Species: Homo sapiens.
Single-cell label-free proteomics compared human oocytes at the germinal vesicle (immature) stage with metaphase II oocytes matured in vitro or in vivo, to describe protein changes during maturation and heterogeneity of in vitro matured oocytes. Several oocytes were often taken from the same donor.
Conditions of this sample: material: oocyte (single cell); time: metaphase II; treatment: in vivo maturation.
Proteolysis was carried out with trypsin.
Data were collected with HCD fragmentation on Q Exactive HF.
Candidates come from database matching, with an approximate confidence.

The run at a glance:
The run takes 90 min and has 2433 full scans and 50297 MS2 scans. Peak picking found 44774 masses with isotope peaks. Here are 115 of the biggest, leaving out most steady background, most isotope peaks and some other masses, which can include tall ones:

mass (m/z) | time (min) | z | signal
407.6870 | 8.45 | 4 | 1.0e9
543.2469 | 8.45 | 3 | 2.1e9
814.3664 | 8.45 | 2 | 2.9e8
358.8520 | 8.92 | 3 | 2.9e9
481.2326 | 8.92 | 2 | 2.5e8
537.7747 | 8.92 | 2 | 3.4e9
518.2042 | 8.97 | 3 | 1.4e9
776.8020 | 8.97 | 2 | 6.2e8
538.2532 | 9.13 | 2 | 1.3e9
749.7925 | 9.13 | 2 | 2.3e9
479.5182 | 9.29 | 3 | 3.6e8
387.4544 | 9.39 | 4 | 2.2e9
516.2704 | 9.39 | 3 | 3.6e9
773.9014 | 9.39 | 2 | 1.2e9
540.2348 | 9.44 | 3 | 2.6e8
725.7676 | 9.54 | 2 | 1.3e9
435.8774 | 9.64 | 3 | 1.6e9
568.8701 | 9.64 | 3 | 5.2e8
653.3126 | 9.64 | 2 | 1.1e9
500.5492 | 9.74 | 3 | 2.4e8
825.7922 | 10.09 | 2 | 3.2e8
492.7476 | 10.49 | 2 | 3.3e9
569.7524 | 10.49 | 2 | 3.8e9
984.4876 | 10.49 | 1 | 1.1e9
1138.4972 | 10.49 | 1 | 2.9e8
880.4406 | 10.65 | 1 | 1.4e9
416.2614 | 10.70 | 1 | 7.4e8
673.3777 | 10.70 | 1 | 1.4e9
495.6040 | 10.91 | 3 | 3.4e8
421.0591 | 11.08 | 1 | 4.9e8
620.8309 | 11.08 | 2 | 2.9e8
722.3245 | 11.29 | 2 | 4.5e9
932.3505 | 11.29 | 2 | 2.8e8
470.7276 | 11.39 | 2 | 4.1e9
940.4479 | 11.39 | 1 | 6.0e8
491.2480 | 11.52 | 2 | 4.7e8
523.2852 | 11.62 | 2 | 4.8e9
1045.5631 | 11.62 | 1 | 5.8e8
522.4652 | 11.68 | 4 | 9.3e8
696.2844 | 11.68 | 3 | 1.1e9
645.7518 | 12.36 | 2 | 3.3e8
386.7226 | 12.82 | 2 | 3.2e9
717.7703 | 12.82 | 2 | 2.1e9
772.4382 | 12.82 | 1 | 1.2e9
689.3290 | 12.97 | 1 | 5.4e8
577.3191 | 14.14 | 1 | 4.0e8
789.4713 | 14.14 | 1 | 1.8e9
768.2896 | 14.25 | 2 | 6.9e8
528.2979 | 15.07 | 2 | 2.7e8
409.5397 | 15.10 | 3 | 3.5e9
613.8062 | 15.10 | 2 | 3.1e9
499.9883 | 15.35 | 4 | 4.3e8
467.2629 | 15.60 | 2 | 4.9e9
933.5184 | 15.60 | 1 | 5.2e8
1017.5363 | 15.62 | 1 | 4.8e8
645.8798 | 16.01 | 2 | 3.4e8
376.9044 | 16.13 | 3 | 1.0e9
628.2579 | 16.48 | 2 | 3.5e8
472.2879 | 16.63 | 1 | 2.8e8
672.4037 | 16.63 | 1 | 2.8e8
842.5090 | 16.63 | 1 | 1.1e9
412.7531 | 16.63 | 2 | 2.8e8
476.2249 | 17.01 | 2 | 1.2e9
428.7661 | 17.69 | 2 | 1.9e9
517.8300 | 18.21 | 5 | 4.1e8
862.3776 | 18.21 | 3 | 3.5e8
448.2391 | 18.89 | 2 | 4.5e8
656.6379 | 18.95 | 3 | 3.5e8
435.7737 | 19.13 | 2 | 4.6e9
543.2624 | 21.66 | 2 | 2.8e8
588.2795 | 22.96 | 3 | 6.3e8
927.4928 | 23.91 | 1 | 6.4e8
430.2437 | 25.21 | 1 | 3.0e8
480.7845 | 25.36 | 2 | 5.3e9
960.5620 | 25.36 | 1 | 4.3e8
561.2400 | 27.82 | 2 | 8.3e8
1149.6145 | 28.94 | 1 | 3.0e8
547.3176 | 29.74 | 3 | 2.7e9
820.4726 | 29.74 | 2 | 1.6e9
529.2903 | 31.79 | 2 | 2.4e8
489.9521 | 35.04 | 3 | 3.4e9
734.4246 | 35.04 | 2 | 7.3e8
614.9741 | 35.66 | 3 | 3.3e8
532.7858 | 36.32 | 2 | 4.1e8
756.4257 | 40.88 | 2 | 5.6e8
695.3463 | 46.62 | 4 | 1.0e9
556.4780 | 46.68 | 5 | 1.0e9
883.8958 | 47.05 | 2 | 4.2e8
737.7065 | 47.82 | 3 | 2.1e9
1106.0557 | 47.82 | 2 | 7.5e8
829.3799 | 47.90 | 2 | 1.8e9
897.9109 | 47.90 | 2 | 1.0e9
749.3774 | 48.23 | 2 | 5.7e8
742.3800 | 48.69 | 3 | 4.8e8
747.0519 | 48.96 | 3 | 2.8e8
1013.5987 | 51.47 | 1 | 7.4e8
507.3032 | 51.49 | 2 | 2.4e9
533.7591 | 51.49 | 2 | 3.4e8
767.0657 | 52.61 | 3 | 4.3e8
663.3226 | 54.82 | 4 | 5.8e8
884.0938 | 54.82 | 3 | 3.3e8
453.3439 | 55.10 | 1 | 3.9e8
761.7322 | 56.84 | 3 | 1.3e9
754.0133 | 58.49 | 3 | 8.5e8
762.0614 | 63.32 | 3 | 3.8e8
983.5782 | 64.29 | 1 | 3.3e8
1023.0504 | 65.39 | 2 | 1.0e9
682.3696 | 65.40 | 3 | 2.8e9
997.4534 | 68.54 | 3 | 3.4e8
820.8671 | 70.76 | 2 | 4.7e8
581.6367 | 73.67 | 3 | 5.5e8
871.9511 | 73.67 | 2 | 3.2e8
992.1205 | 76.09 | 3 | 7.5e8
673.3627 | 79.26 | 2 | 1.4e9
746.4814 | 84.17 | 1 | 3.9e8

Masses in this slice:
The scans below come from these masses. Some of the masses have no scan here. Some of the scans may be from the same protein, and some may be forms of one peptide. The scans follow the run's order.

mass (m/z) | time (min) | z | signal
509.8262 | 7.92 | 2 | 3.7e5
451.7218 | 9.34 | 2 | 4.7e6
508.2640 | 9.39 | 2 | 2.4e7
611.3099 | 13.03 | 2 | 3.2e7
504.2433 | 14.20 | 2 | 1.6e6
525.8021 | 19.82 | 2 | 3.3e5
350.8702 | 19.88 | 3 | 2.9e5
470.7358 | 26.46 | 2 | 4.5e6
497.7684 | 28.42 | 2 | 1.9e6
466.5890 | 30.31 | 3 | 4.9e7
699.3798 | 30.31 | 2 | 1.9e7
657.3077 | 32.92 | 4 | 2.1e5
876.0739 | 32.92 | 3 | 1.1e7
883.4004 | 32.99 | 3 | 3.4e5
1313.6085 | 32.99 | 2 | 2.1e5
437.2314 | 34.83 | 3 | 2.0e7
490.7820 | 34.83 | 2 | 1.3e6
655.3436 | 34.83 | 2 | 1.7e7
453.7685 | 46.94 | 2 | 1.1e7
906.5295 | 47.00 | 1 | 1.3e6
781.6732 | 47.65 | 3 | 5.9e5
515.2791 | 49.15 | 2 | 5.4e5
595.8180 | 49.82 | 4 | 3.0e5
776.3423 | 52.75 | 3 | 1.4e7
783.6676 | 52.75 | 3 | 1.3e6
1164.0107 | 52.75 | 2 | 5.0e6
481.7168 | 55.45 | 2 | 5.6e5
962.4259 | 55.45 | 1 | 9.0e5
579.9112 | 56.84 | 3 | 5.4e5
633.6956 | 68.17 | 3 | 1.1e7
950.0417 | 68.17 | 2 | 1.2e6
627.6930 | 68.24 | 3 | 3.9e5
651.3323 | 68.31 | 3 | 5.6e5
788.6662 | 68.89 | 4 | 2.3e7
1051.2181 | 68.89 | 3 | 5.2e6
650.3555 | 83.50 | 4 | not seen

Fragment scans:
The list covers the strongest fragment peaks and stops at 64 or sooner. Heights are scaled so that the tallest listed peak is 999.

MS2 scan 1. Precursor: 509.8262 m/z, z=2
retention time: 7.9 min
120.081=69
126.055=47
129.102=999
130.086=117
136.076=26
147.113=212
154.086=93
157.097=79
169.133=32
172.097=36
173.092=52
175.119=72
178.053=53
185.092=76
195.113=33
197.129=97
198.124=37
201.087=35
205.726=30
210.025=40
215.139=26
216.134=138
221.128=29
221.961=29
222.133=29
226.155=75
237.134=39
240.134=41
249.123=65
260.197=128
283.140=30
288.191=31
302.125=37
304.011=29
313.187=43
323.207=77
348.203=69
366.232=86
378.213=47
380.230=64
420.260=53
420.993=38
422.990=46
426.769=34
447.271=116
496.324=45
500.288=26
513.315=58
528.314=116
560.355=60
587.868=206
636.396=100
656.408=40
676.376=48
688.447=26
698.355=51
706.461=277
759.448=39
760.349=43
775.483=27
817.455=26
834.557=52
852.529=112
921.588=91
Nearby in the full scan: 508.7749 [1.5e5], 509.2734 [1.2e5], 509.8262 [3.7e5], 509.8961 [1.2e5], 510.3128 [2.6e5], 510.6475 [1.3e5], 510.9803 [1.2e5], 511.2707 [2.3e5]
Annotation:
- 129.102: y(1)-18
- 130.086: y(1)-17
- 147.113: y(1)
- 157.097: a(2)
- 185.092: b(2)
- 260.197: y(2)
- 313.187: b(3)
- 348.203: int. PLH
- 380.230: b(7)(2+)
- 447.271: int. PLHV
- 496.324: y(4)
- 560.355: int. PLHVI
- 706.461: y(6)
- 759.448: b(7)
- 834.557: y(7)
- 921.588: y(8)
Putative peptide: PSKPLHVIK (very strong, 99%)
Protein: WD repeat-containing protein 1 (WDR1, O75083)

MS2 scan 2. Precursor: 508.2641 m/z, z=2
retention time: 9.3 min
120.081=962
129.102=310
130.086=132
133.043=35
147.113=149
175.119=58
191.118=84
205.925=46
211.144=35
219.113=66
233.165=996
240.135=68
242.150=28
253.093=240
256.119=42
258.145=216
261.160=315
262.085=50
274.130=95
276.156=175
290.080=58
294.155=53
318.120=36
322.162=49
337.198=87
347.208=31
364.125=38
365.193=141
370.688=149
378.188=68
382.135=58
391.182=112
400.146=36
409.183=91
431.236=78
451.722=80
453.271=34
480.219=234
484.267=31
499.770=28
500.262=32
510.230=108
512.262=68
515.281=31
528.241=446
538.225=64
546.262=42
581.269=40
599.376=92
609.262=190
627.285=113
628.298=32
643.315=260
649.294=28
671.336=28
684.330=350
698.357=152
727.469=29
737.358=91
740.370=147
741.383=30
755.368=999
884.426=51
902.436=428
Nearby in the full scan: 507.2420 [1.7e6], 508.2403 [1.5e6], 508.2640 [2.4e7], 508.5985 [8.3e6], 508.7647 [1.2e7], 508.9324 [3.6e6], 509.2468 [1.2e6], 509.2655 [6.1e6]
Annotation:
- 120.081: imm(F)
- 129.102: y(1)-18
- 130.086: y(1)-17
- 147.113: y(1)
- 191.118: int. FA-28
- 219.113: int. FA
- 233.165: a(2)
- 253.093: int. HD
- 258.145: y(2)-18
- 261.160: b(2)
- 276.156: y(2)
- 294.155: int. GVH
- 364.125: int. HDE-18
- 365.193: int. AGVH
- 370.688: b(7)(2+)
- 378.188: y(7)(2+)
- 382.135: int. HDE
- 391.182: y(3)
- 409.183: int. GVHD
- 451.722: y(8)(2+)
- 510.230: y(4)-18
- 528.241: y(4)
- 684.330: y(6)
- 737.358: y(7)-18
- 740.370: b(7)
- 755.368: y(7)
- 884.426: y(8)-18
- 902.436: y(8)
Putative peptide: IFAGVHDEK (very strong, 99%)
Protein: Transducin-like enhancer protein 6 (TLE6, Q9H808)

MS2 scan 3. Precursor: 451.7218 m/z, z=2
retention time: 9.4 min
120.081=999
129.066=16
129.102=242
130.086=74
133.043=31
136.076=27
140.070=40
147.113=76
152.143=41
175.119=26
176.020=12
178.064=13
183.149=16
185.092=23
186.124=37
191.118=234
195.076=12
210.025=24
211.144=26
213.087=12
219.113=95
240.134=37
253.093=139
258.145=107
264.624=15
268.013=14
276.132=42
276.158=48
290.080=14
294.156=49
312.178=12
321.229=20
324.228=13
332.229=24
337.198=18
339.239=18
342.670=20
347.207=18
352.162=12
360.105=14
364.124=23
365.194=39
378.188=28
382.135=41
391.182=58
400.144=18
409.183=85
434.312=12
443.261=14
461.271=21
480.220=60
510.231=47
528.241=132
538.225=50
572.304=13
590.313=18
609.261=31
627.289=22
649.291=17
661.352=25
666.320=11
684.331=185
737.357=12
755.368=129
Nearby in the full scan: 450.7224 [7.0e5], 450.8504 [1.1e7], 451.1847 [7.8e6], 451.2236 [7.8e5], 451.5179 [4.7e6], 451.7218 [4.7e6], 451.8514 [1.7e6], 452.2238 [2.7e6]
Compared with scan 2, the neutral mass is about 113.08 Da lighter. Recurring here: scan 2's y(1), y(2), y(3), y(4), y(6), y(7) and y(7)(2+). Shifted by that mass: scan 2's b(7) to 627.289 (b(6) here).
Annotation:
- 120.081: imm(F)
- 129.066: int. AG
- 129.102: y(1)-18
- 130.086: y(1)-17
- 147.113: y(1)
- 191.118: a(2)
- 219.113: b(2)
- 253.093: int. HD
- 258.145: y(2)-18
- 264.624: y(4)(2+)
- 276.132: b(3)
- 276.158: y(2)
- 294.156: int. GVH
- 342.670: y(6)(2+)
- 352.162: int. VHD
- 364.124: int. HDE-18
- 365.194: int. AGVH
- 378.188: y(7)(2+)
- 382.135: int. HDE
- 391.182: y(3)
- 409.183: int. GVHD
- 510.231: y(4)-18
- 528.241: y(4)
- 627.289: b(6)
- 666.320: y(6)-18
- 684.331: y(6)
- 737.357: y(7)-18
- 755.368: y(7)
Putative peptide: FAGVHDEK (very strong, 99%)
Protein: Transducin-like enhancer protein 6 (TLE6, Q9H808)

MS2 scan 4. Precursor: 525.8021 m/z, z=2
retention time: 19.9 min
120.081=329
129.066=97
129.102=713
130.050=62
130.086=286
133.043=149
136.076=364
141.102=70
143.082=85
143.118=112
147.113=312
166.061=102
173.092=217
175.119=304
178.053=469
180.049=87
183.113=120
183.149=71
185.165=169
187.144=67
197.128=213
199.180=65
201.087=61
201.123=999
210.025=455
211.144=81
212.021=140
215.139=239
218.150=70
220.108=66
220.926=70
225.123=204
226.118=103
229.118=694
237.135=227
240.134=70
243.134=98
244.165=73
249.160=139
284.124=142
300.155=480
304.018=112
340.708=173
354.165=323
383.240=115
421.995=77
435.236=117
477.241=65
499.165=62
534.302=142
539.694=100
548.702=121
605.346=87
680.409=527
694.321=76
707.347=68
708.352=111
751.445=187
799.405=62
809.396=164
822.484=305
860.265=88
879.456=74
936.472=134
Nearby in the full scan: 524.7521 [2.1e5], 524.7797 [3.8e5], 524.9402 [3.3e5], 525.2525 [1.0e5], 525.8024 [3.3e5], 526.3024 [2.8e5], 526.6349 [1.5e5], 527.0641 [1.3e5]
Annotation:
- 129.102: y(1)-18
- 130.086: y(1)-17
- 147.113: y(1)
- 201.123: a(2)
- 229.118: b(2)
- 240.134: int. AAP
- 300.155: b(3)
- 340.708: y(6)(2+)
- 383.240: y(3)
- 435.236: int. PSLH
- 534.302: int. PSLHV
- 680.409: y(6)
- 751.445: y(7)
- 822.484: y(8)
Putative peptide: DLAAPSLHVK (very strong, 99%)
Protein: Transducin-like enhancer protein 6 (TLE6, Q9H808)

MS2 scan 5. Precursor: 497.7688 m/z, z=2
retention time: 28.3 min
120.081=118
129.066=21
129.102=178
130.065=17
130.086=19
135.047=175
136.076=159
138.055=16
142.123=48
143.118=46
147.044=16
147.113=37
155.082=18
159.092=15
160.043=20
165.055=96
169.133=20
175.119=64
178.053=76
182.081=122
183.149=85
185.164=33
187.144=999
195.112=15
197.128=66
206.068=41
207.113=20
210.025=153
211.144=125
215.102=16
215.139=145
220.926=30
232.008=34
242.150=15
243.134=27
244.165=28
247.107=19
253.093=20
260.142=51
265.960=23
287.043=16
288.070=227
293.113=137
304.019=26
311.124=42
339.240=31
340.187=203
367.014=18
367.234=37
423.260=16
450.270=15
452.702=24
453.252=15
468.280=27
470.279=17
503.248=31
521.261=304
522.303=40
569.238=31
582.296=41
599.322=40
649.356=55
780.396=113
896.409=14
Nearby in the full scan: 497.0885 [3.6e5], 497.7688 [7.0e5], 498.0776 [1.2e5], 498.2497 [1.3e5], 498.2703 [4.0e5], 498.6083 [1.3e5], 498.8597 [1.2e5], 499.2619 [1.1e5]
Annotation:
- 136.076: imm(Y)
- 182.081: y(1)
- 183.149: int. PL-28
- 187.144: a(2)
- 197.128: b(2)-18
- 211.144: int. PL
- 215.139: b(2)
- 243.134: int. LE
- 260.142: int. MK
- 293.113: y(2)-18
- 311.124: y(2)
- 339.240: int. KPL
- 340.187: int. PLE
- 468.280: int. KPLE
- 470.279: int. IMKP
- 503.248: y(4)-18
- 521.261: y(4)
- 649.356: y(5)
- 780.396: y(6)
Putative peptide: TIMKPLEY (very strong, 99%)
Protein: Transducin-like enhancer protein 6 (TLE6, Q9H808)

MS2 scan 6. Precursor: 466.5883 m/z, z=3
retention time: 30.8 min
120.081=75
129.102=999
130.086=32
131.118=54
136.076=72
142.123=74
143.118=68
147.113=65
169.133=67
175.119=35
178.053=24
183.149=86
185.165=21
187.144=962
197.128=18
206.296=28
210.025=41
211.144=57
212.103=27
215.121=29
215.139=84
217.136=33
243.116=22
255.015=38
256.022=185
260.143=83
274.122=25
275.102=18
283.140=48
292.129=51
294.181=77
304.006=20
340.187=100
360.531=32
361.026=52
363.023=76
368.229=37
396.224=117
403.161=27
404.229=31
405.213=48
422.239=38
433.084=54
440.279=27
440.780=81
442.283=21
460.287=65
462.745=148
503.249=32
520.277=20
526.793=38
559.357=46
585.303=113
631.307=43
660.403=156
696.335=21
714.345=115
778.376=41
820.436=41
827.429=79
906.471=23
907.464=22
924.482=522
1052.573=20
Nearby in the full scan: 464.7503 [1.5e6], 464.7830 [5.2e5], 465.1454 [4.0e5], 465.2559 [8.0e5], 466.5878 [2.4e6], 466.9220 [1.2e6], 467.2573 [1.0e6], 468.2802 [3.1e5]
Compared with scan 5, this peptide measures about 403.22 Da heavier. Recurring here: scan 5's b(2). Moved by the same mass: that scan's y(1) to 585.303 (y(4) here), y(2) to 714.345 (y(5) here), y(4) to 924.482 (y(7) here), y(5) to 1052.573 (y(8) here).
Annotation:
- 120.081: imm(F)
- 129.102: y(1)-18
- 130.086: y(1)-17
- 136.076: imm(Y)
- 147.113: y(1)
- 183.149: int. PL-28
- 187.144: a(2)
- 197.128: b(2)-18
- 211.144: int. PL
- 215.139: b(2)
- 260.143: int. MK
- 292.129: int. YQ
- 294.181: y(2)
- 340.187: int. PLE
- 404.229: y(3)-18
- 405.213: y(3)-17
- 422.239: y(3)
- 462.745: y(7)(2+)
- 503.249: int. PLEY
- 526.793: y(8)(2+)
- 585.303: y(4)
- 631.307: int. PLEYQ
- 696.335: y(5)-18
- 714.345: y(5)
- 778.376: int. PLEYQF
- 827.429: y(6)
- 906.471: y(7)-18
- 907.464: y(7)-17
- 924.482: y(7)
- 1052.573: y(8)
Putative peptide: TIMKPLEYQFK (very strong, 99%)
Protein: Transducin-like enhancer protein 6 (TLE6, Q9H808)

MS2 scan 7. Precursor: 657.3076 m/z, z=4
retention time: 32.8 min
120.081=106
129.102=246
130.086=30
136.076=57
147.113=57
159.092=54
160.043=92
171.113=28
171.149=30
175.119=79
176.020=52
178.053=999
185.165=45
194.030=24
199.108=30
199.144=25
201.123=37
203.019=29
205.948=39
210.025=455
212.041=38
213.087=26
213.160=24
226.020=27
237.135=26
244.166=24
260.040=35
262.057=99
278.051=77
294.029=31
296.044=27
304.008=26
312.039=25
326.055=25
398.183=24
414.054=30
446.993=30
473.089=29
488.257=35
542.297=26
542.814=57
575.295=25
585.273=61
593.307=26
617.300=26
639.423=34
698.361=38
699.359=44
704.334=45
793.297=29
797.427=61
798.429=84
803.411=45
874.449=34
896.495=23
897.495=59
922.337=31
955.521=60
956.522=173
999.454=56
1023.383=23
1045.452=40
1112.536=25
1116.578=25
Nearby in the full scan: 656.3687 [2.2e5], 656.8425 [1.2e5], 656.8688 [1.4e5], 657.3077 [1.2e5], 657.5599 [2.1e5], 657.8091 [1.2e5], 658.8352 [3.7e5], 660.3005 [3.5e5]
Annotation:
- 136.076: imm(Y)
- 175.119: y(1)
- 488.257: y(4)
- 575.295: b(6)-18
- 593.307: b(6)
- 617.300: y(5)
- 704.334: y(6)
- 999.454: b(9)
- 1045.452: y(9)
- 1112.536: b(10)
Putative peptide: EGGHIVYDQLPTPSSPDESENQAR (strong, 90%)
Protein: Arginase-2, mitochondrial (ARG2, P78540)

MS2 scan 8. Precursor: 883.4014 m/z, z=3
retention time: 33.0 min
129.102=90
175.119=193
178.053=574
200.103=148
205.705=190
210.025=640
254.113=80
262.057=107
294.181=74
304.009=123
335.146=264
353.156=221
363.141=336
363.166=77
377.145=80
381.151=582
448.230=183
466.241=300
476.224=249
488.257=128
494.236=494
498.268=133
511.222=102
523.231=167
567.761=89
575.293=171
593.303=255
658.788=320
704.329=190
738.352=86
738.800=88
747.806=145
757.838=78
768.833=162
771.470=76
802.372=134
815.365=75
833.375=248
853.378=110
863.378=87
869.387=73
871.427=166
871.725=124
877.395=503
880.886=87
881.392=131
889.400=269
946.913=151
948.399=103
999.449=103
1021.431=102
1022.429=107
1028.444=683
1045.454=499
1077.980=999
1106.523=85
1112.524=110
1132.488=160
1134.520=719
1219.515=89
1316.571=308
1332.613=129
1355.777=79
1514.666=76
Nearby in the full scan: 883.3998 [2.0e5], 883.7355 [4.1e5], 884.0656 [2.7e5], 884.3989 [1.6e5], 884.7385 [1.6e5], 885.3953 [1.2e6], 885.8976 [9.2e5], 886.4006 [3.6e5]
Against scan 7, this peptide measures about 21.98 Da heavier. Recurring here: that scan's b(6), y(1), y(4), y(6) and y(9). Shifted by that mass: scan 7's b(9) to 1021.431, b(10) to 1134.520.
Annotation:
- 175.119: y(1)
- 200.103: int. QA
- 353.156: a(4)
- 363.141: b(4)-18
- 381.151: b(4)
- 466.241: a(5)
- 476.224: b(5)-18
- 488.257: y(4)
- 494.236: b(5)
- 511.222: b(9)(2+)
- 523.231: y(9)(2+)
- 567.761: b(10)(2+)
- 575.293: b(6)-18
- 593.303: b(6)
- 658.788: y(12)(2+)
- 704.329: y(6)
- 738.352: b(7)-18
- 757.838: y(14)(2+)
- 802.372: b(15)(2+)
- 815.365: y(7)-18
- 833.375: y(7)
- 877.395: precursor-18(3+)
- 946.913: y(17)(2+)
- 948.399: y(8)
- 1021.431: b(9)
- 1022.429: b(9) 13C
- 1028.444: y(18)(2+)
- 1045.454: y(9)
- 1077.980: y(19)(2+)
- 1106.523: a(10)
- 1132.488: y(10)
- 1134.520: b(10)
- 1219.515: y(11)
- 1316.571: y(12)
- 1332.613: b(12)
- 1514.666: y(14)
Putative peptide: EGGHIVYDQLPTPSSPDESENQAR + a sodium ion in place of a proton (+21.982 Da) (site open) (strong, 90%)
Protein: Arginase-2, mitochondrial (ARG2, P78540)

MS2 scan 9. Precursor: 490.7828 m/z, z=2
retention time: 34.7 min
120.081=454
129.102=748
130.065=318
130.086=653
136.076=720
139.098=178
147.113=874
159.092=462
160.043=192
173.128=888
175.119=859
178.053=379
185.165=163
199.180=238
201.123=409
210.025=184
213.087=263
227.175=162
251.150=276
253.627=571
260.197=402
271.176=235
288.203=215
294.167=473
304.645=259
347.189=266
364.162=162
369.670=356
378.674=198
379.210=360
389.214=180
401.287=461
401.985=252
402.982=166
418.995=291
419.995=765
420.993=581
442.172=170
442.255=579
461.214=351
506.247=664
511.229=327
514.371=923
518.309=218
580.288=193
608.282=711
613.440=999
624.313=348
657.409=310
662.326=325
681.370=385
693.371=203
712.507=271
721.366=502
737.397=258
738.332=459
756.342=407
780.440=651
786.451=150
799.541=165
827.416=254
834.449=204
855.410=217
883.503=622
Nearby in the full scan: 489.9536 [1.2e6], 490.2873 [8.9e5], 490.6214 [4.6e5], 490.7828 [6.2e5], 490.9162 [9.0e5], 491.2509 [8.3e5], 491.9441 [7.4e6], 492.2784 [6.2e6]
Annotation:
- 120.081: imm(F)
- 129.102: y(1)-18
- 130.086: y(1)-17
- 147.113: y(1)
- 260.197: y(2)
- 304.645: b(5)(2+)
- 364.162: int. PEH
- 442.255: y(7)(2+)
- 461.214: b(4)
- 511.229: int. PEHF
- 580.288: a(5)
- 608.282: b(5)
- 624.313: int. PEHFI
- 657.409: y(5)
- 693.371: a(6)
- 721.366: b(6)
- 737.397: int. PEHFIL
- 786.451: y(6)
- 834.449: b(7)
- 883.503: y(7)
Putative peptide: PPEHFILK (very strong, 99%)
Protein: Arginase-2, mitochondrial (ARG2, P78540)

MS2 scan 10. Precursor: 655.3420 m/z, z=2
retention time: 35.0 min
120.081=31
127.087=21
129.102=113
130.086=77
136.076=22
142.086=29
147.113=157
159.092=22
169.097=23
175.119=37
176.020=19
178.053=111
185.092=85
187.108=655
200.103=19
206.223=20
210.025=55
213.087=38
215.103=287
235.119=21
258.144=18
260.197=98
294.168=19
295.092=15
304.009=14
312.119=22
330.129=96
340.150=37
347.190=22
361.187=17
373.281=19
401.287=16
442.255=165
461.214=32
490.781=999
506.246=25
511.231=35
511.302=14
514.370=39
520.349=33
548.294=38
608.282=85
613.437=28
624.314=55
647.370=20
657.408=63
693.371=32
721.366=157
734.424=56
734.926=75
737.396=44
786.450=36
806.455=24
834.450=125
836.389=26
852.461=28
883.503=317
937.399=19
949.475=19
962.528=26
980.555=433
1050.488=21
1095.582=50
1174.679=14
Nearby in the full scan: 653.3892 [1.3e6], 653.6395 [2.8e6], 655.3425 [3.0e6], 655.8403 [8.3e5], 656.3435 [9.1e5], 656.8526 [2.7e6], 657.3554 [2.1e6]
Compared with scan 9, the neutral mass is about 329.12 Da heavier. The two peak together, so the shorter may have broken off the longer in the ion source. Shared peaks include scan 9's y(1), y(2), y(5), y(6), y(7) and y(7)(2+). Moved by the same mass: scan 9's b(5) to 937.399 (b(8) here), b(6) to 1050.488 (b(9) here).
Annotation:
- 120.081: imm(F)
- 129.102: y(1)-18
- 130.086: y(1)-17
- 147.113: y(1)
- 185.092: int. DP-28
- 187.108: a(2)
- 213.087: int. DP
- 215.103: b(2)
- 260.197: y(2)
- 312.119: b(3)-18
- 330.129: b(3)
- 373.281: y(3)
- 442.255: y(7)(2+)
- 461.214: int. PPEH
- 490.781: y(8)(2+)
- 511.231: int. PEHF
- 511.302: int. HFIL
- 520.349: y(4)
- 548.294: y(9)(2+)
- 608.282: int. PPEHF
- 624.314: int. PEHFI
- 657.408: y(5)
- 721.366: int. PPEHFI
- 737.396: int. PEHFIL
- 786.450: y(6)
- 883.503: y(7)
- 937.399: b(8)
- 980.555: y(8)
- 1050.488: b(9)
- 1095.582: y(9)
Putative peptide: DVDPPEHFILK (very strong, 99%)
Protein: Arginase-2, mitochondrial (ARG2, P78540)

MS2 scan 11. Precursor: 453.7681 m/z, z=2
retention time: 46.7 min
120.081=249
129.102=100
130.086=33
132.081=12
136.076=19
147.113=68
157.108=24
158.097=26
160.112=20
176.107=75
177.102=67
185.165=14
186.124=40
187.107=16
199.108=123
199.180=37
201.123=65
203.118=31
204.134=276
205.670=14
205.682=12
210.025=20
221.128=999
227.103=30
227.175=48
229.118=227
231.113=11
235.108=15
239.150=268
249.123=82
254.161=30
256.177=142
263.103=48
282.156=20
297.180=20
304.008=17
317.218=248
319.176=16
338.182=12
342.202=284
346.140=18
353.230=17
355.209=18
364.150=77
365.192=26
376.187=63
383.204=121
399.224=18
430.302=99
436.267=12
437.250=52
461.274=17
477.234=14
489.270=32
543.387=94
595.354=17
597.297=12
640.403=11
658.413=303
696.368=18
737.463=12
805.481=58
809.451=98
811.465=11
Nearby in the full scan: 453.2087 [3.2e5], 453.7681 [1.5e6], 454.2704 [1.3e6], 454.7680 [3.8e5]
Annotation:
- 120.081: imm(F)
- 129.102: y(1)-18
- 130.086: y(1)-17
- 147.113: y(1)
- 186.124: y(2)-18
- 187.107: y(2)-17
- 199.180: int. LL-28
- 201.123: int. DL-28
- 204.134: y(2)
- 221.128: a(2)
- 227.175: int. LL
- 229.118: int. DL
- 231.113: b(2)-18
- 235.108: int. FD-28
- 249.123: b(2)
- 263.103: int. FD
- 317.218: y(3)
- 342.202: int. DLL
- 346.140: b(3)-18
- 364.150: b(3)
- 376.187: int. FDL
- 430.302: y(4)
- 477.234: b(4)
- 489.270: int. FDLL
- 543.387: y(5)
- 640.403: y(6)-18
- 658.413: y(6)
- 805.481: y(7)
Putative peptide: TFDLLIGK (very strong, 99%)
Protein: Arginase-2, mitochondrial (ARG2, P78540)

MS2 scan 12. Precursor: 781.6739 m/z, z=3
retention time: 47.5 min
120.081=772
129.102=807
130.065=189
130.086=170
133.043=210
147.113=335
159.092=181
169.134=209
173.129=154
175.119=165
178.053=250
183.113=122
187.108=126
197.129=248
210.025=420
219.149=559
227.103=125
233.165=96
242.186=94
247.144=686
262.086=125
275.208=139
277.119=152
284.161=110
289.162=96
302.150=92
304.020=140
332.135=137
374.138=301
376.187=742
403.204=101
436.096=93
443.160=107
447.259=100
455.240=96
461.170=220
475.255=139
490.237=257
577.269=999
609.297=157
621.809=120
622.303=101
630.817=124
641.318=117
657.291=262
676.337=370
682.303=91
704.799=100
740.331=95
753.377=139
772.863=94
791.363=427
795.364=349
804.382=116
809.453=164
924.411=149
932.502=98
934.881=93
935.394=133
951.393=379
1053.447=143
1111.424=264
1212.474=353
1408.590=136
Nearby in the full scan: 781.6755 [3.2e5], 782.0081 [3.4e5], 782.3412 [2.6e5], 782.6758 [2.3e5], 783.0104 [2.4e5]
Annotation:
- 120.081: imm(F)
- 133.043: imm(C(cam))
- 169.134: int. VP-28
- 175.119: y(1)
- 187.108: int. VS
- 197.129: int. VP
- 219.149: a(2)
- 227.103: int. PE
- 247.144: b(2)
- 262.086: int. TC[Carbamidomethyl]
- 277.119: int. FE
- 284.161: int. SPV
- 289.162: y(2)
- 374.138: int. PEM[Oxidation]
- 376.187: b(3)
- 403.204: y(3)
- 436.096: int. C[Carbamidomethyl]C[Carbamidomethyl]D
- 447.259: a(4)
- 461.170: int. PEM[Oxidation]S
- 475.255: b(4)
- 490.237: y(4)
- 577.269: y(5)
- 657.291: int. PEM[Oxidation]SPV
- 676.337: y(6)
- 704.799: y(12)(2+)
- 791.363: y(7)
- 934.881: y(16)(2+)
- 951.393: y(8)
- 1111.424: y(9)
- 1212.474: y(10)
- 1408.590: y(12)
Putative peptide: VFEVPEM[Oxidation]SPVTC[Carbamidomethyl]C[Carbamidomethyl]DVSSNNR (very strong, 99%)
Protein: Transducin-like enhancer protein 6 (TLE6, Q9H808)

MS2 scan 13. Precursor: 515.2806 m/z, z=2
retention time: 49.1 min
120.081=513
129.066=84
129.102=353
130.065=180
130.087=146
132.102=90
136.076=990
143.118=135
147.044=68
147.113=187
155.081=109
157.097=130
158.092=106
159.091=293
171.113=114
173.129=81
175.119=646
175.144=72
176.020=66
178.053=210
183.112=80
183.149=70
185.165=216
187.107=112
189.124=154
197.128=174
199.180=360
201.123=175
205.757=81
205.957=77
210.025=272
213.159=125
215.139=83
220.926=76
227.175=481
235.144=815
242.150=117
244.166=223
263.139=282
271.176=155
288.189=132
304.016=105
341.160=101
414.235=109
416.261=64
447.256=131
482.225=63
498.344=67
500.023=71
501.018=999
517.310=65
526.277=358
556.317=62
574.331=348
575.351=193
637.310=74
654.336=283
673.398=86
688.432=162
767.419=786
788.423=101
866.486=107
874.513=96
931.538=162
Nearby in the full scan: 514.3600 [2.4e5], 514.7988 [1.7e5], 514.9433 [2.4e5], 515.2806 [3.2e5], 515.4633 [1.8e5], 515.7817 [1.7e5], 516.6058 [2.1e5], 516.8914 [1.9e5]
Annotation:
- 120.081: imm(F)
- 136.076: imm(Y)
- 158.092: y(1)-17
- 175.119: y(1)
- 235.144: a(2)
- 263.139: b(2)
- 526.277: y(4)
- 637.310: y(5)-17
- 654.336: y(5)
- 767.419: y(6)
- 866.486: y(7)
Putative peptide: YVLQGFFR (very strong, 99%)
Protein: Tether containing UBX domain for GLUT4 (ASPSCR1, Q9BZE9)

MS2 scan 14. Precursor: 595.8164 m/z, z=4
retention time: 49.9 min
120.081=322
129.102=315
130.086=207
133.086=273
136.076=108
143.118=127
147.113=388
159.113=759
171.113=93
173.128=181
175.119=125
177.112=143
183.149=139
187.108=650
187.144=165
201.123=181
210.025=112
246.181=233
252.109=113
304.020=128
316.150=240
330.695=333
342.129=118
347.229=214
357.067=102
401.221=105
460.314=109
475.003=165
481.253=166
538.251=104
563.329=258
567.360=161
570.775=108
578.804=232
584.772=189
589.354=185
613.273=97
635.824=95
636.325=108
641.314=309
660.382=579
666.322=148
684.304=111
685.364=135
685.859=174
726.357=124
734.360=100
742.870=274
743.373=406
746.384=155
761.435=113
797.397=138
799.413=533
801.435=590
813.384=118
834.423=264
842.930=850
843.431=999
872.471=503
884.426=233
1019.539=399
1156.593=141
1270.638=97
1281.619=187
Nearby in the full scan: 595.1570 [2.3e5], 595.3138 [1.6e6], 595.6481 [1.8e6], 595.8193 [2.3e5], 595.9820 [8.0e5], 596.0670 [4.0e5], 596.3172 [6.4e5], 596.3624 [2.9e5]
Annotation:
- 120.081: imm(F)
- 143.118: a(2)
- 171.113: b(2)
- 175.119: y(1)
- 330.695: y(6)(2+)
- 563.329: y(5)
- 584.772: b(10)(2+)
- 641.314: b(11)(2+)
- 660.382: y(6)
- 746.384: b(13)(2+)
- 761.435: y(7)
- 797.397: b(7)-18
- 1281.619: b(11)
Putative peptide: VAEDRFPESHLPIQTPGAFLR (strong, 90%)
Protein: Transducin-like enhancer protein 6 (TLE6, Q9H808)

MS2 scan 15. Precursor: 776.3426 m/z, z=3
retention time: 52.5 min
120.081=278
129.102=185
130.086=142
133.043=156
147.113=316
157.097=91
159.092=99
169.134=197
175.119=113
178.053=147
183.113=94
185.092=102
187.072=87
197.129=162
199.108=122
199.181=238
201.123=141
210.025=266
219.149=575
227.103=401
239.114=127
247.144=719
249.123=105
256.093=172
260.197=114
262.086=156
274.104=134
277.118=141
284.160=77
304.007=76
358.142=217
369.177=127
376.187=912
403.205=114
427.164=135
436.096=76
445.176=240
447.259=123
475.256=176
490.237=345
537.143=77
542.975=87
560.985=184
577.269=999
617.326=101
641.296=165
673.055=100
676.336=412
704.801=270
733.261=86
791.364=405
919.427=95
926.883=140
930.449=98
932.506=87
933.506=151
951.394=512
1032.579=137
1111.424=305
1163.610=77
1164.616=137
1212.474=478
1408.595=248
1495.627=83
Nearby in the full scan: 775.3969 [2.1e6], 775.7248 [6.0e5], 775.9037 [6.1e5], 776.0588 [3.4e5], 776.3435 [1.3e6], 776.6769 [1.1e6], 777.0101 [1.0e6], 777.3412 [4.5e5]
Compared with scan 12, the neutral mass is about 15.99 Da lighter. The peaks in common include scan 12's y(5), y(6), y(7), y(8), y(9), y(10), y(12) and y(12)(2+). Shifted by that mass, divided by the ion's charge: scan 12's y(16)(2+) to 926.883.
Annotation:
- 120.081: imm(F)
- 133.043: imm(C(cam))
- 157.097: int. SP-28
- 169.134: int. VP-28
- 175.119: y(1)
- 183.113: int. VT-18
- 185.092: int. SP
- 197.129: int. VP
- 199.108: int. PE-28
- 201.123: int. VT
- 219.149: a(2)
- 227.103: int. PE
- 247.144: b(2)
- 249.123: int. FE-28
- 262.086: int. TC[Carbamidomethyl]
- 277.118: int. FE
- 284.160: int. SPV
- 358.142: int. PEM
- 376.187: b(3)
- 403.205: y(3)
- 436.096: int. C[Carbamidomethyl]C[Carbamidomethyl]D
- 445.176: int. PEMS
- 447.259: a(4)
- 475.256: b(4)
- 490.237: y(4)
- 537.143: int. TC[Carbamidomethyl]C[Carbamidomethyl]D
- 577.269: y(5)
- 641.296: int. PEMSPV
- 676.336: y(6)
- 704.801: y(12)(2+)
- 733.261: int. PVTC[Carbamidomethyl]C[Carbamidomethyl]D
- 791.364: y(7)
- 919.427: b(8)
- 926.883: y(16)(2+)
- 951.394: y(8)
- 1111.424: y(9)
- 1212.474: y(10)
- 1408.595: y(12)
- 1495.627: y(13)
Putative peptide: VFEVPEMSPVTC[Carbamidomethyl]C[Carbamidomethyl]DVSSNNR (very strong, 99%)
Protein: Transducin-like enhancer protein 6 (TLE6, Q9H808)

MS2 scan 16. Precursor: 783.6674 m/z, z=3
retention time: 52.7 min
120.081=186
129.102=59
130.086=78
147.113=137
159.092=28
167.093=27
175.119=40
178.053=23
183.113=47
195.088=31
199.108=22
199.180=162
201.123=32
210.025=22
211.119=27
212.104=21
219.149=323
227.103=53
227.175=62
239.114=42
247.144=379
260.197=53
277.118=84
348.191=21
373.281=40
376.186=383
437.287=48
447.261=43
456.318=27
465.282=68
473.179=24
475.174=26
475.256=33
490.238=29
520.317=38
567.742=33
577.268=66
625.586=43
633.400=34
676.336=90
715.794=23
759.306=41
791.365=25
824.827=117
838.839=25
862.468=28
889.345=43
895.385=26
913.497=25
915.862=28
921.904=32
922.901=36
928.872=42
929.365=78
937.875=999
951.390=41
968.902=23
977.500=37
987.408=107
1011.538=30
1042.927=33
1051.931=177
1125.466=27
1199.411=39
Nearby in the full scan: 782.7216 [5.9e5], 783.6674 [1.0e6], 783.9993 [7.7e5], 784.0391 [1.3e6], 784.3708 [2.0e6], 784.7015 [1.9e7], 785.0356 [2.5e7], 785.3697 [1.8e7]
Annotation: -
Putative peptide: unidentified

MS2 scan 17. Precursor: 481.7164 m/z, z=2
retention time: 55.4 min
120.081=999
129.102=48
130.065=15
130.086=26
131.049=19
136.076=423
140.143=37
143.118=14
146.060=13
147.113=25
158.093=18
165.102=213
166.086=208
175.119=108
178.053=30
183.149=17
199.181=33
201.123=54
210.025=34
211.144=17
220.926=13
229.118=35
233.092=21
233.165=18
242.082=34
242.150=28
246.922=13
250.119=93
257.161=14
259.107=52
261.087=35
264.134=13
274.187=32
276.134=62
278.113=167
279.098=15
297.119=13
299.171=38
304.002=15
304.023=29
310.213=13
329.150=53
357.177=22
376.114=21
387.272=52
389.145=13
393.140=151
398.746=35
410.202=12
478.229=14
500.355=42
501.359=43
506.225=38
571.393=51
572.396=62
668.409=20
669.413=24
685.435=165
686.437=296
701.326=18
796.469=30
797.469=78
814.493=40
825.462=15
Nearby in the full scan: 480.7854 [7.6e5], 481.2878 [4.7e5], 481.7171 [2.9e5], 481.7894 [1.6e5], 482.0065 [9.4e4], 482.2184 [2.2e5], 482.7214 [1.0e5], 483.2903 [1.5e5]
Annotation:
- 120.081: imm(F)
- 136.076: imm(Y)
- 166.086: y(1)
- 201.123: int. DI-28
- 229.118: int. DI
- 242.150: int. IQ
- 250.119: a(2)
- 261.087: b(2)-17
- 278.113: b(2)
- 279.098: int. YD
- 329.150: y(2)
- 357.177: int. DIQ
- 376.114: b(3)-17
- 393.140: b(3)
- 478.229: a(4)
- 506.225: b(4)
Putative peptide: NYDIQYF (strong, 95%)
Protein: Arginase-2, mitochondrial (ARG2, P78540)

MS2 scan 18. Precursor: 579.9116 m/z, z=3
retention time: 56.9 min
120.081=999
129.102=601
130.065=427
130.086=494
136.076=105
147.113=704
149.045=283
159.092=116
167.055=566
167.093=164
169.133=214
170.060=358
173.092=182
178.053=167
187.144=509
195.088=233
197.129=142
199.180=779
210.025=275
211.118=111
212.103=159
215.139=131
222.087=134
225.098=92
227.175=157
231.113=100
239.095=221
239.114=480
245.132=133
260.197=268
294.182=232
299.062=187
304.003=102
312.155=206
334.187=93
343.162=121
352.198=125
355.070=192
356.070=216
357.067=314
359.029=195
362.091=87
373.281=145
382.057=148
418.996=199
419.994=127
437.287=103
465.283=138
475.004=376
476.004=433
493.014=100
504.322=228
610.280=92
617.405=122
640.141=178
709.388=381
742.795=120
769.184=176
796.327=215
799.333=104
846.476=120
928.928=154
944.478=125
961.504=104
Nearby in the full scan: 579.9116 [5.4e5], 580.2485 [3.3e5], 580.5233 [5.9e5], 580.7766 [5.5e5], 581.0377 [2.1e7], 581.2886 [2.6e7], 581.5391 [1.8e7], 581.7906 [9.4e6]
Annotation:
- 120.081: imm(F)
- 129.102: y(1)-18
- 130.086: y(1)-17
- 147.113: y(1)
- 294.182: y(2)
- 382.057: b(3)
- 640.141: b(5)
- 709.388: y(6)
- 769.184: b(6)
Putative peptide: AEQEEEFISNTLFK plus an iron(III) ion in place of three protons (+52.911 Da), site not determined (weak, 40%)
Protein: Coiled-coil domain-containing protein 6 (CCDC6, Q16204), if the peptide is right

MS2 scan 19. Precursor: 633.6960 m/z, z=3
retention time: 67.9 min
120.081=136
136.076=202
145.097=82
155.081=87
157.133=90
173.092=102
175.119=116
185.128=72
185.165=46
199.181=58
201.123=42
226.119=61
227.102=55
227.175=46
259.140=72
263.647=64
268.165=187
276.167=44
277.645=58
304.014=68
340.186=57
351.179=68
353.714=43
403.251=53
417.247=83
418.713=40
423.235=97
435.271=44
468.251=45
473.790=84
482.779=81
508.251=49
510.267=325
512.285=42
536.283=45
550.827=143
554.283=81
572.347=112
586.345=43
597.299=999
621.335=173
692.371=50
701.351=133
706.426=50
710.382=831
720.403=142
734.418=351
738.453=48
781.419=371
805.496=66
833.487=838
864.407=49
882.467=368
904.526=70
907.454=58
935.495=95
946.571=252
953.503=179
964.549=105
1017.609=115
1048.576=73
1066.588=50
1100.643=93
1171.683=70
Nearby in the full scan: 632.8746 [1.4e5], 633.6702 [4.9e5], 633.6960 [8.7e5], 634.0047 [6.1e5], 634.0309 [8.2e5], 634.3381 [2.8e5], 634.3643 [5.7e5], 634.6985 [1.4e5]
Annotation:
- 120.081: imm(F)
- 145.097: int. AT-28
- 155.081: int. AT-18
- 157.133: int. LA-28
- 173.092: int. AT
- 175.119: y(1)
- 185.128: int. LA
- 199.181: a(2)
- 201.123: int. IS
- 227.175: b(2)
- 259.140: y(2)-17
- 276.167: y(2)
- 417.247: b(8)(2+)
- 423.235: y(3)
- 435.271: b(4)
- 468.251: y(9)-18(2+)
- 473.790: b(9)(2+)
- 510.267: y(4)
- 550.827: b(11)-18(2+)
- 586.345: b(12)-18(2+)
- 597.299: y(5)
- 621.335: b(6)
- 692.371: y(6)-18
- 706.426: a(7)
- 710.382: y(6)
- 734.418: b(7)
- 781.419: y(7)
- 805.496: a(8)
- 833.487: b(8)
- 882.467: y(8)
- 935.495: y(9)-18
- 946.571: b(9)
- 953.503: y(9)
- 1017.609: b(10)
- 1048.576: y(10)-18
- 1066.588: y(10)
- 1100.643: b(11)-18
- 1171.683: b(12)-18
Putative peptide: ILAHGELVLATAISSFTR (very strong, 99%)
Protein: Transducin-like enhancer protein 6 (TLE6, Q9H808)

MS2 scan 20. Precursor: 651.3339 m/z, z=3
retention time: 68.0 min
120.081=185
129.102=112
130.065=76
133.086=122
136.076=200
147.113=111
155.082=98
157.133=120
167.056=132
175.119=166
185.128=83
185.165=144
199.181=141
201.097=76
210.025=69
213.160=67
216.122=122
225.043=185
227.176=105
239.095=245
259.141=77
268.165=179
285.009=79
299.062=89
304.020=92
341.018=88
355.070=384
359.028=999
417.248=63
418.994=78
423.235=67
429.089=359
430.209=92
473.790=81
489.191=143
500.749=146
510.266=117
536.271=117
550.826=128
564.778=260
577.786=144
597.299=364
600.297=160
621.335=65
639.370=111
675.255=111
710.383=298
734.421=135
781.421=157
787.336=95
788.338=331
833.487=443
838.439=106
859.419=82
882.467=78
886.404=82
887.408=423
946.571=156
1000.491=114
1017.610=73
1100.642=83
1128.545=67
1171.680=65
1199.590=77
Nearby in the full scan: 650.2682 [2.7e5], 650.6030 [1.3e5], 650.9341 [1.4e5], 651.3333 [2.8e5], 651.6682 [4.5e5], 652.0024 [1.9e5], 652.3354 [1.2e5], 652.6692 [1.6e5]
Annotation: -
Putative peptide: no peptide assigned

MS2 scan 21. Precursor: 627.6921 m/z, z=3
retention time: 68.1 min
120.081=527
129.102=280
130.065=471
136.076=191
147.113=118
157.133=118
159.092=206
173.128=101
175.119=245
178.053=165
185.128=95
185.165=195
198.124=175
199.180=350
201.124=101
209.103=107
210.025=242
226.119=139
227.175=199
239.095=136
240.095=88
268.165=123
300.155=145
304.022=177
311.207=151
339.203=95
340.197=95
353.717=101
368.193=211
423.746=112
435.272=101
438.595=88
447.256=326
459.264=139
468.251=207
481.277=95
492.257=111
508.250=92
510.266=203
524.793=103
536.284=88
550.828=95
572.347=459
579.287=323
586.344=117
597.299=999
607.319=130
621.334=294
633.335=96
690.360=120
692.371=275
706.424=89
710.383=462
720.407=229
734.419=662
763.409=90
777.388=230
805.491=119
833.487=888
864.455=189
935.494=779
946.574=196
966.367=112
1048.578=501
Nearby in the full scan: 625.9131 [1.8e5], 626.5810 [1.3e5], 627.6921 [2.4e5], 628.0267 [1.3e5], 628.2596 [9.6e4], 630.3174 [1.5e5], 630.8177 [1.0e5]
Compared with scan 19, the neutral mass is about 18.01 Da lighter. The peaks in common include scan 19's b(6), b(7), b(8), b(9), y(1), y(4), y(5) and y(6). Moved by the same mass: that scan's y(8) to 864.455, y(9) to 935.494, y(10) to 1048.578.
Annotation:
- 120.081: imm(F)
- 157.133: int. LA-28
- 173.128: int. IS-28
- 175.119: y(1)
- 185.128: int. LA
- 199.180: a(2)
- 201.124: int. IS
- 209.103: int. AH
- 226.119: int. AT[Dehydrated]A
- 227.175: b(2)
- 268.165: int. LAT[Dehydrated]
- 300.155: int. GEL
- 339.203: int. LAT[Dehydrated]A
- 435.272: b(4)
- 468.251: y(9)(2+)
- 492.257: y(4)-18
- 510.266: y(4)
- 524.793: y(10)(2+)
- 550.828: b(11)(2+)
- 579.287: y(5)-18
- 586.344: b(12)(2+)
- 597.299: y(5)
- 621.334: b(6)
- 692.371: y(6)-18
- 706.424: a(7)
- 710.383: y(6)
- 734.419: b(7)
- 763.409: y(7)-18
- 805.491: a(8)
- 833.487: b(8)
- 864.455: y(8)
- 935.494: y(9)
- 946.574: b(9)
- 1048.578: y(10)
Putative peptide: ILAHGELVLAT[Dehydrated]AISSFTR (strong, 85%)
Protein: Transducin-like enhancer protein 6 (TLE6, Q9H808)

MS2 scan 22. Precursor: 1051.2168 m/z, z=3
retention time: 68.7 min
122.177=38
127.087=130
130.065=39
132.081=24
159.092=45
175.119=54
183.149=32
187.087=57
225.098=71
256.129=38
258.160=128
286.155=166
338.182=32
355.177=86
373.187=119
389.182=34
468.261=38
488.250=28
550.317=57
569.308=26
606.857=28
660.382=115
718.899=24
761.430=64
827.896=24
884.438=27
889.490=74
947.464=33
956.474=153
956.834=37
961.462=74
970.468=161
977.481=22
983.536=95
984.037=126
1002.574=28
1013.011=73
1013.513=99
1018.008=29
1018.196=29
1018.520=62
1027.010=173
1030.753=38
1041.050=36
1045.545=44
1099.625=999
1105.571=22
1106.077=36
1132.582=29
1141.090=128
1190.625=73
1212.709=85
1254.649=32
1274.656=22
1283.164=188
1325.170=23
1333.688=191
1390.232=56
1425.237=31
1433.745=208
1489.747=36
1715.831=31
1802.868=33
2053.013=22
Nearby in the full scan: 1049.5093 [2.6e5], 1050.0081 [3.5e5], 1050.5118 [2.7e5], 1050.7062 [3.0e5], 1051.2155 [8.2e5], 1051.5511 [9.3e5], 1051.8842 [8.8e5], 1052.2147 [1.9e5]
Against scan 14, the neutral mass is about 771.39 Da heavier. Shared peaks include that scan's y(1), y(6) and y(7). Shifted by that mass, divided by the ion's charge: scan 14's b(10)(2+) to 970.468 (b(17)(2+) here), b(11) to 2053.013 (b(18) here), b(11)(2+) to 1027.010 (b(18)(2+) here).
Annotation:
- 159.092: imm(W)
- 175.119: y(1)
- 225.098: int. SH
- 256.129: int. TPG
- 258.160: a(2)
- 286.155: b(2)
- 338.182: int. SHL
- 355.177: b(3)-18
- 373.187: b(3)
- 468.261: b(4)-18
- 488.250: int. WSLT
- 550.317: y(10)(2+)
- 569.308: b(5)-18
- 606.857: y(11)(2+)
- 660.382: y(6)
- 718.899: y(13)(2+)
- 761.430: y(7)
- 889.490: y(8)
- 961.462: b(17)-18(2+)
- 970.468: b(17)(2+)
- 983.536: y(17)(2+)
- 984.037: y(17)(2+) 13C
- 1002.574: y(9)
- 1018.008: b(18)-18(2+)
- 1018.196: y(27)(3+)
- 1027.010: b(18)(2+)
- 1041.050: y(18)(2+)
- 1045.545: precursor-17(3+)
- 1099.625: y(10)
- 1105.571: y(19)(2+)
- 1106.077: y(19)(2+) 13C
- 1132.582: y(20)-17(2+)
- 1141.090: y(20)(2+)
- 1190.625: y(21)(2+)
- 1212.709: y(11)
- 1254.649: y(22)(2+)
- 1274.656: y(23)-17(2+)
- 1283.164: y(23)(2+)
- 1325.170: y(24)-17(2+)
- 1333.688: y(24)(2+)
- 1390.232: y(25)(2+)
- 1425.237: y(26)-17(2+)
- 1433.745: y(26)(2+)
- 1489.747: b(13)
- 1715.831: b(15)
- 1802.868: b(16)
- 2053.013: b(18)
Putative peptide: VWSLTGQVAEDRFPESHLPIQTPGAFLR (very strong, 99%)
Protein: Transducin-like enhancer protein 6 (TLE6, Q9H808)

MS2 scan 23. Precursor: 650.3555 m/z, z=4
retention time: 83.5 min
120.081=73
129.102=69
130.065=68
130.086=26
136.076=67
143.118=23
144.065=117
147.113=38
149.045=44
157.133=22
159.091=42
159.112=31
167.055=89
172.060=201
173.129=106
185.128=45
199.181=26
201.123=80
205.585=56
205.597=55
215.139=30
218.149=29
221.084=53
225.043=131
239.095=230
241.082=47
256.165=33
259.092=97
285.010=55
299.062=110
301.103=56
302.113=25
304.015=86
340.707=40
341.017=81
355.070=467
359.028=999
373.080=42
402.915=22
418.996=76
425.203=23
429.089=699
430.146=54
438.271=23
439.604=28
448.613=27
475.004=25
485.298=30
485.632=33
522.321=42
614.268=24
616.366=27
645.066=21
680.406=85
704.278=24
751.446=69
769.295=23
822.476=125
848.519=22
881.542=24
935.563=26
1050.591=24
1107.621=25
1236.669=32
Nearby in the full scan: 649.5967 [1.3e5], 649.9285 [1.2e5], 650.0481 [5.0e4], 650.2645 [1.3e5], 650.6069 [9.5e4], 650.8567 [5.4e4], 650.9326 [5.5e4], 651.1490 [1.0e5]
Compared with scan 4, the neutral mass is about 1547.80 Da heavier. Shared peaks include scan 4's y(1), y(6), y(6)(2+), y(7) and y(8).
Annotation:
- 129.102: y(1)-18
- 130.086: y(1)-17
- 136.076: imm(Y)
- 147.113: y(1)
- 159.091: imm(W)
- 173.129: a(2)
- 201.123: b(2)
- 340.707: y(6)(2+)
- 680.406: y(6)
- 751.446: y(7)
- 822.476: y(8)
- 935.563: y(9)
- 1050.591: y(10)
- 1236.669: y(11)
Putative peptide: SLLTGGYNLASVSVWDLAAPSLHVK (strong, 90%)
Protein: Transducin-like enhancer protein 6 (TLE6, Q9H808)

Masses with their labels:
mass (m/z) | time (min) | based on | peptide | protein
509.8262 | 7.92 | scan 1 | PSKPLHVIK | WDR1
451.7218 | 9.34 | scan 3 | FAGVHDEK | TLE6
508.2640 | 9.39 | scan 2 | IFAGVHDEK | TLE6
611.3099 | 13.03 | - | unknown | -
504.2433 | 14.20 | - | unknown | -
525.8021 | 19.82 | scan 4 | DLAAPSLHVK | TLE6
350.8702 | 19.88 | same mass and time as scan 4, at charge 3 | DLAAPSLHVK | TLE6
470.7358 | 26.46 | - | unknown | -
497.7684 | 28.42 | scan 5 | TIMKPLEY | TLE6
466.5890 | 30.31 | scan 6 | TIMKPLEYQFK | TLE6
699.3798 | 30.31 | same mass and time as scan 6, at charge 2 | TIMKPLEYQFK | TLE6
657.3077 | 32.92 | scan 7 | EGGHIVYDQLPTPSSPDESENQAR | ARG2
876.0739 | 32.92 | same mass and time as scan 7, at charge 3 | EGGHIVYDQLPTPSSPDESENQAR | ARG2
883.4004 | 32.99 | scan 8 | EGGHIVYDQLPTPSSPDESENQAR + a sodium ion in place of a proton (+21.982 Da) (site open) | ARG2
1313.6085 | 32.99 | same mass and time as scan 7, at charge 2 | EGGHIVYDQLPTPSSPDESENQAR | ARG2
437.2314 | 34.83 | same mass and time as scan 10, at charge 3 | DVDPPEHFILK | ARG2
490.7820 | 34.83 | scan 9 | PPEHFILK | ARG2
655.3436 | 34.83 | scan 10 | DVDPPEHFILK | ARG2
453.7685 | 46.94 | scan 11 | TFDLLIGK | ARG2
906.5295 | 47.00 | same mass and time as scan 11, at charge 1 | TFDLLIGK | ARG2
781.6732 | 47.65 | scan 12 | VFEVPEM[Oxidation]SPVTC[Carbamidomethyl]C[Carbamidomethyl]DVSSNNR | TLE6
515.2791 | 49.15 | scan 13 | YVLQGFFR | ASPSCR1
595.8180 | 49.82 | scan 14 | VAEDRFPESHLPIQTPGAFLR | TLE6
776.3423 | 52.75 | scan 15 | VFEVPEMSPVTC[Carbamidomethyl]C[Carbamidomethyl]DVSSNNR | TLE6
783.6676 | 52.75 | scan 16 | unknown | -
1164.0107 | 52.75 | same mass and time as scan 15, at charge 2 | VFEVPEMSPVTC[Carbamidomethyl]C[Carbamidomethyl]DVSSNNR | TLE6
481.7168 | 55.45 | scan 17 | NYDIQYF | ARG2
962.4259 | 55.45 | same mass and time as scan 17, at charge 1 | NYDIQYF | ARG2
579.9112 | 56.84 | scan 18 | AEQEEEFISNTLFK, carrying an iron(III) ion in place of three protons (+52.911 Da) at an undetermined site (only a guess) | CCDC6, if the peptide is right
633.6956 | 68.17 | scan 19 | ILAHGELVLATAISSFTR | TLE6
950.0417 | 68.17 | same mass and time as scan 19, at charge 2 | ILAHGELVLATAISSFTR | TLE6
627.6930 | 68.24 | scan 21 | ILAHGELVLAT[Dehydrated]AISSFTR | TLE6
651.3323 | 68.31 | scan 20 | unknown | -
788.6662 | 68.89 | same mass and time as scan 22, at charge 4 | VWSLTGQVAEDRFPESHLPIQTPGAFLR | TLE6
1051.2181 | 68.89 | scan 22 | VWSLTGQVAEDRFPESHLPIQTPGAFLR | TLE6
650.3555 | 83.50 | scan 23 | SLLTGGYNLASVSVWDLAAPSLHVK | TLE6

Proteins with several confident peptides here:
- Scans 2, 3, 4, 5, 6, 12, 14, 15, 19, 21, 22 and 23: 10 peptides of Transducin-like enhancer protein 6 (TLE6, Q9H808). These scans cover residues 166-174, 282-299, 311-338, 348-372, 450-460 and 536-555 of its 572 residues.
- Scans 7, 8, 9, 10, 11 and 17: 5 peptides of Arginase-2, mitochondrial (ARG2, P78540). These scans cover residues 200-217, 234-241 and 328-351 of its 354 residues.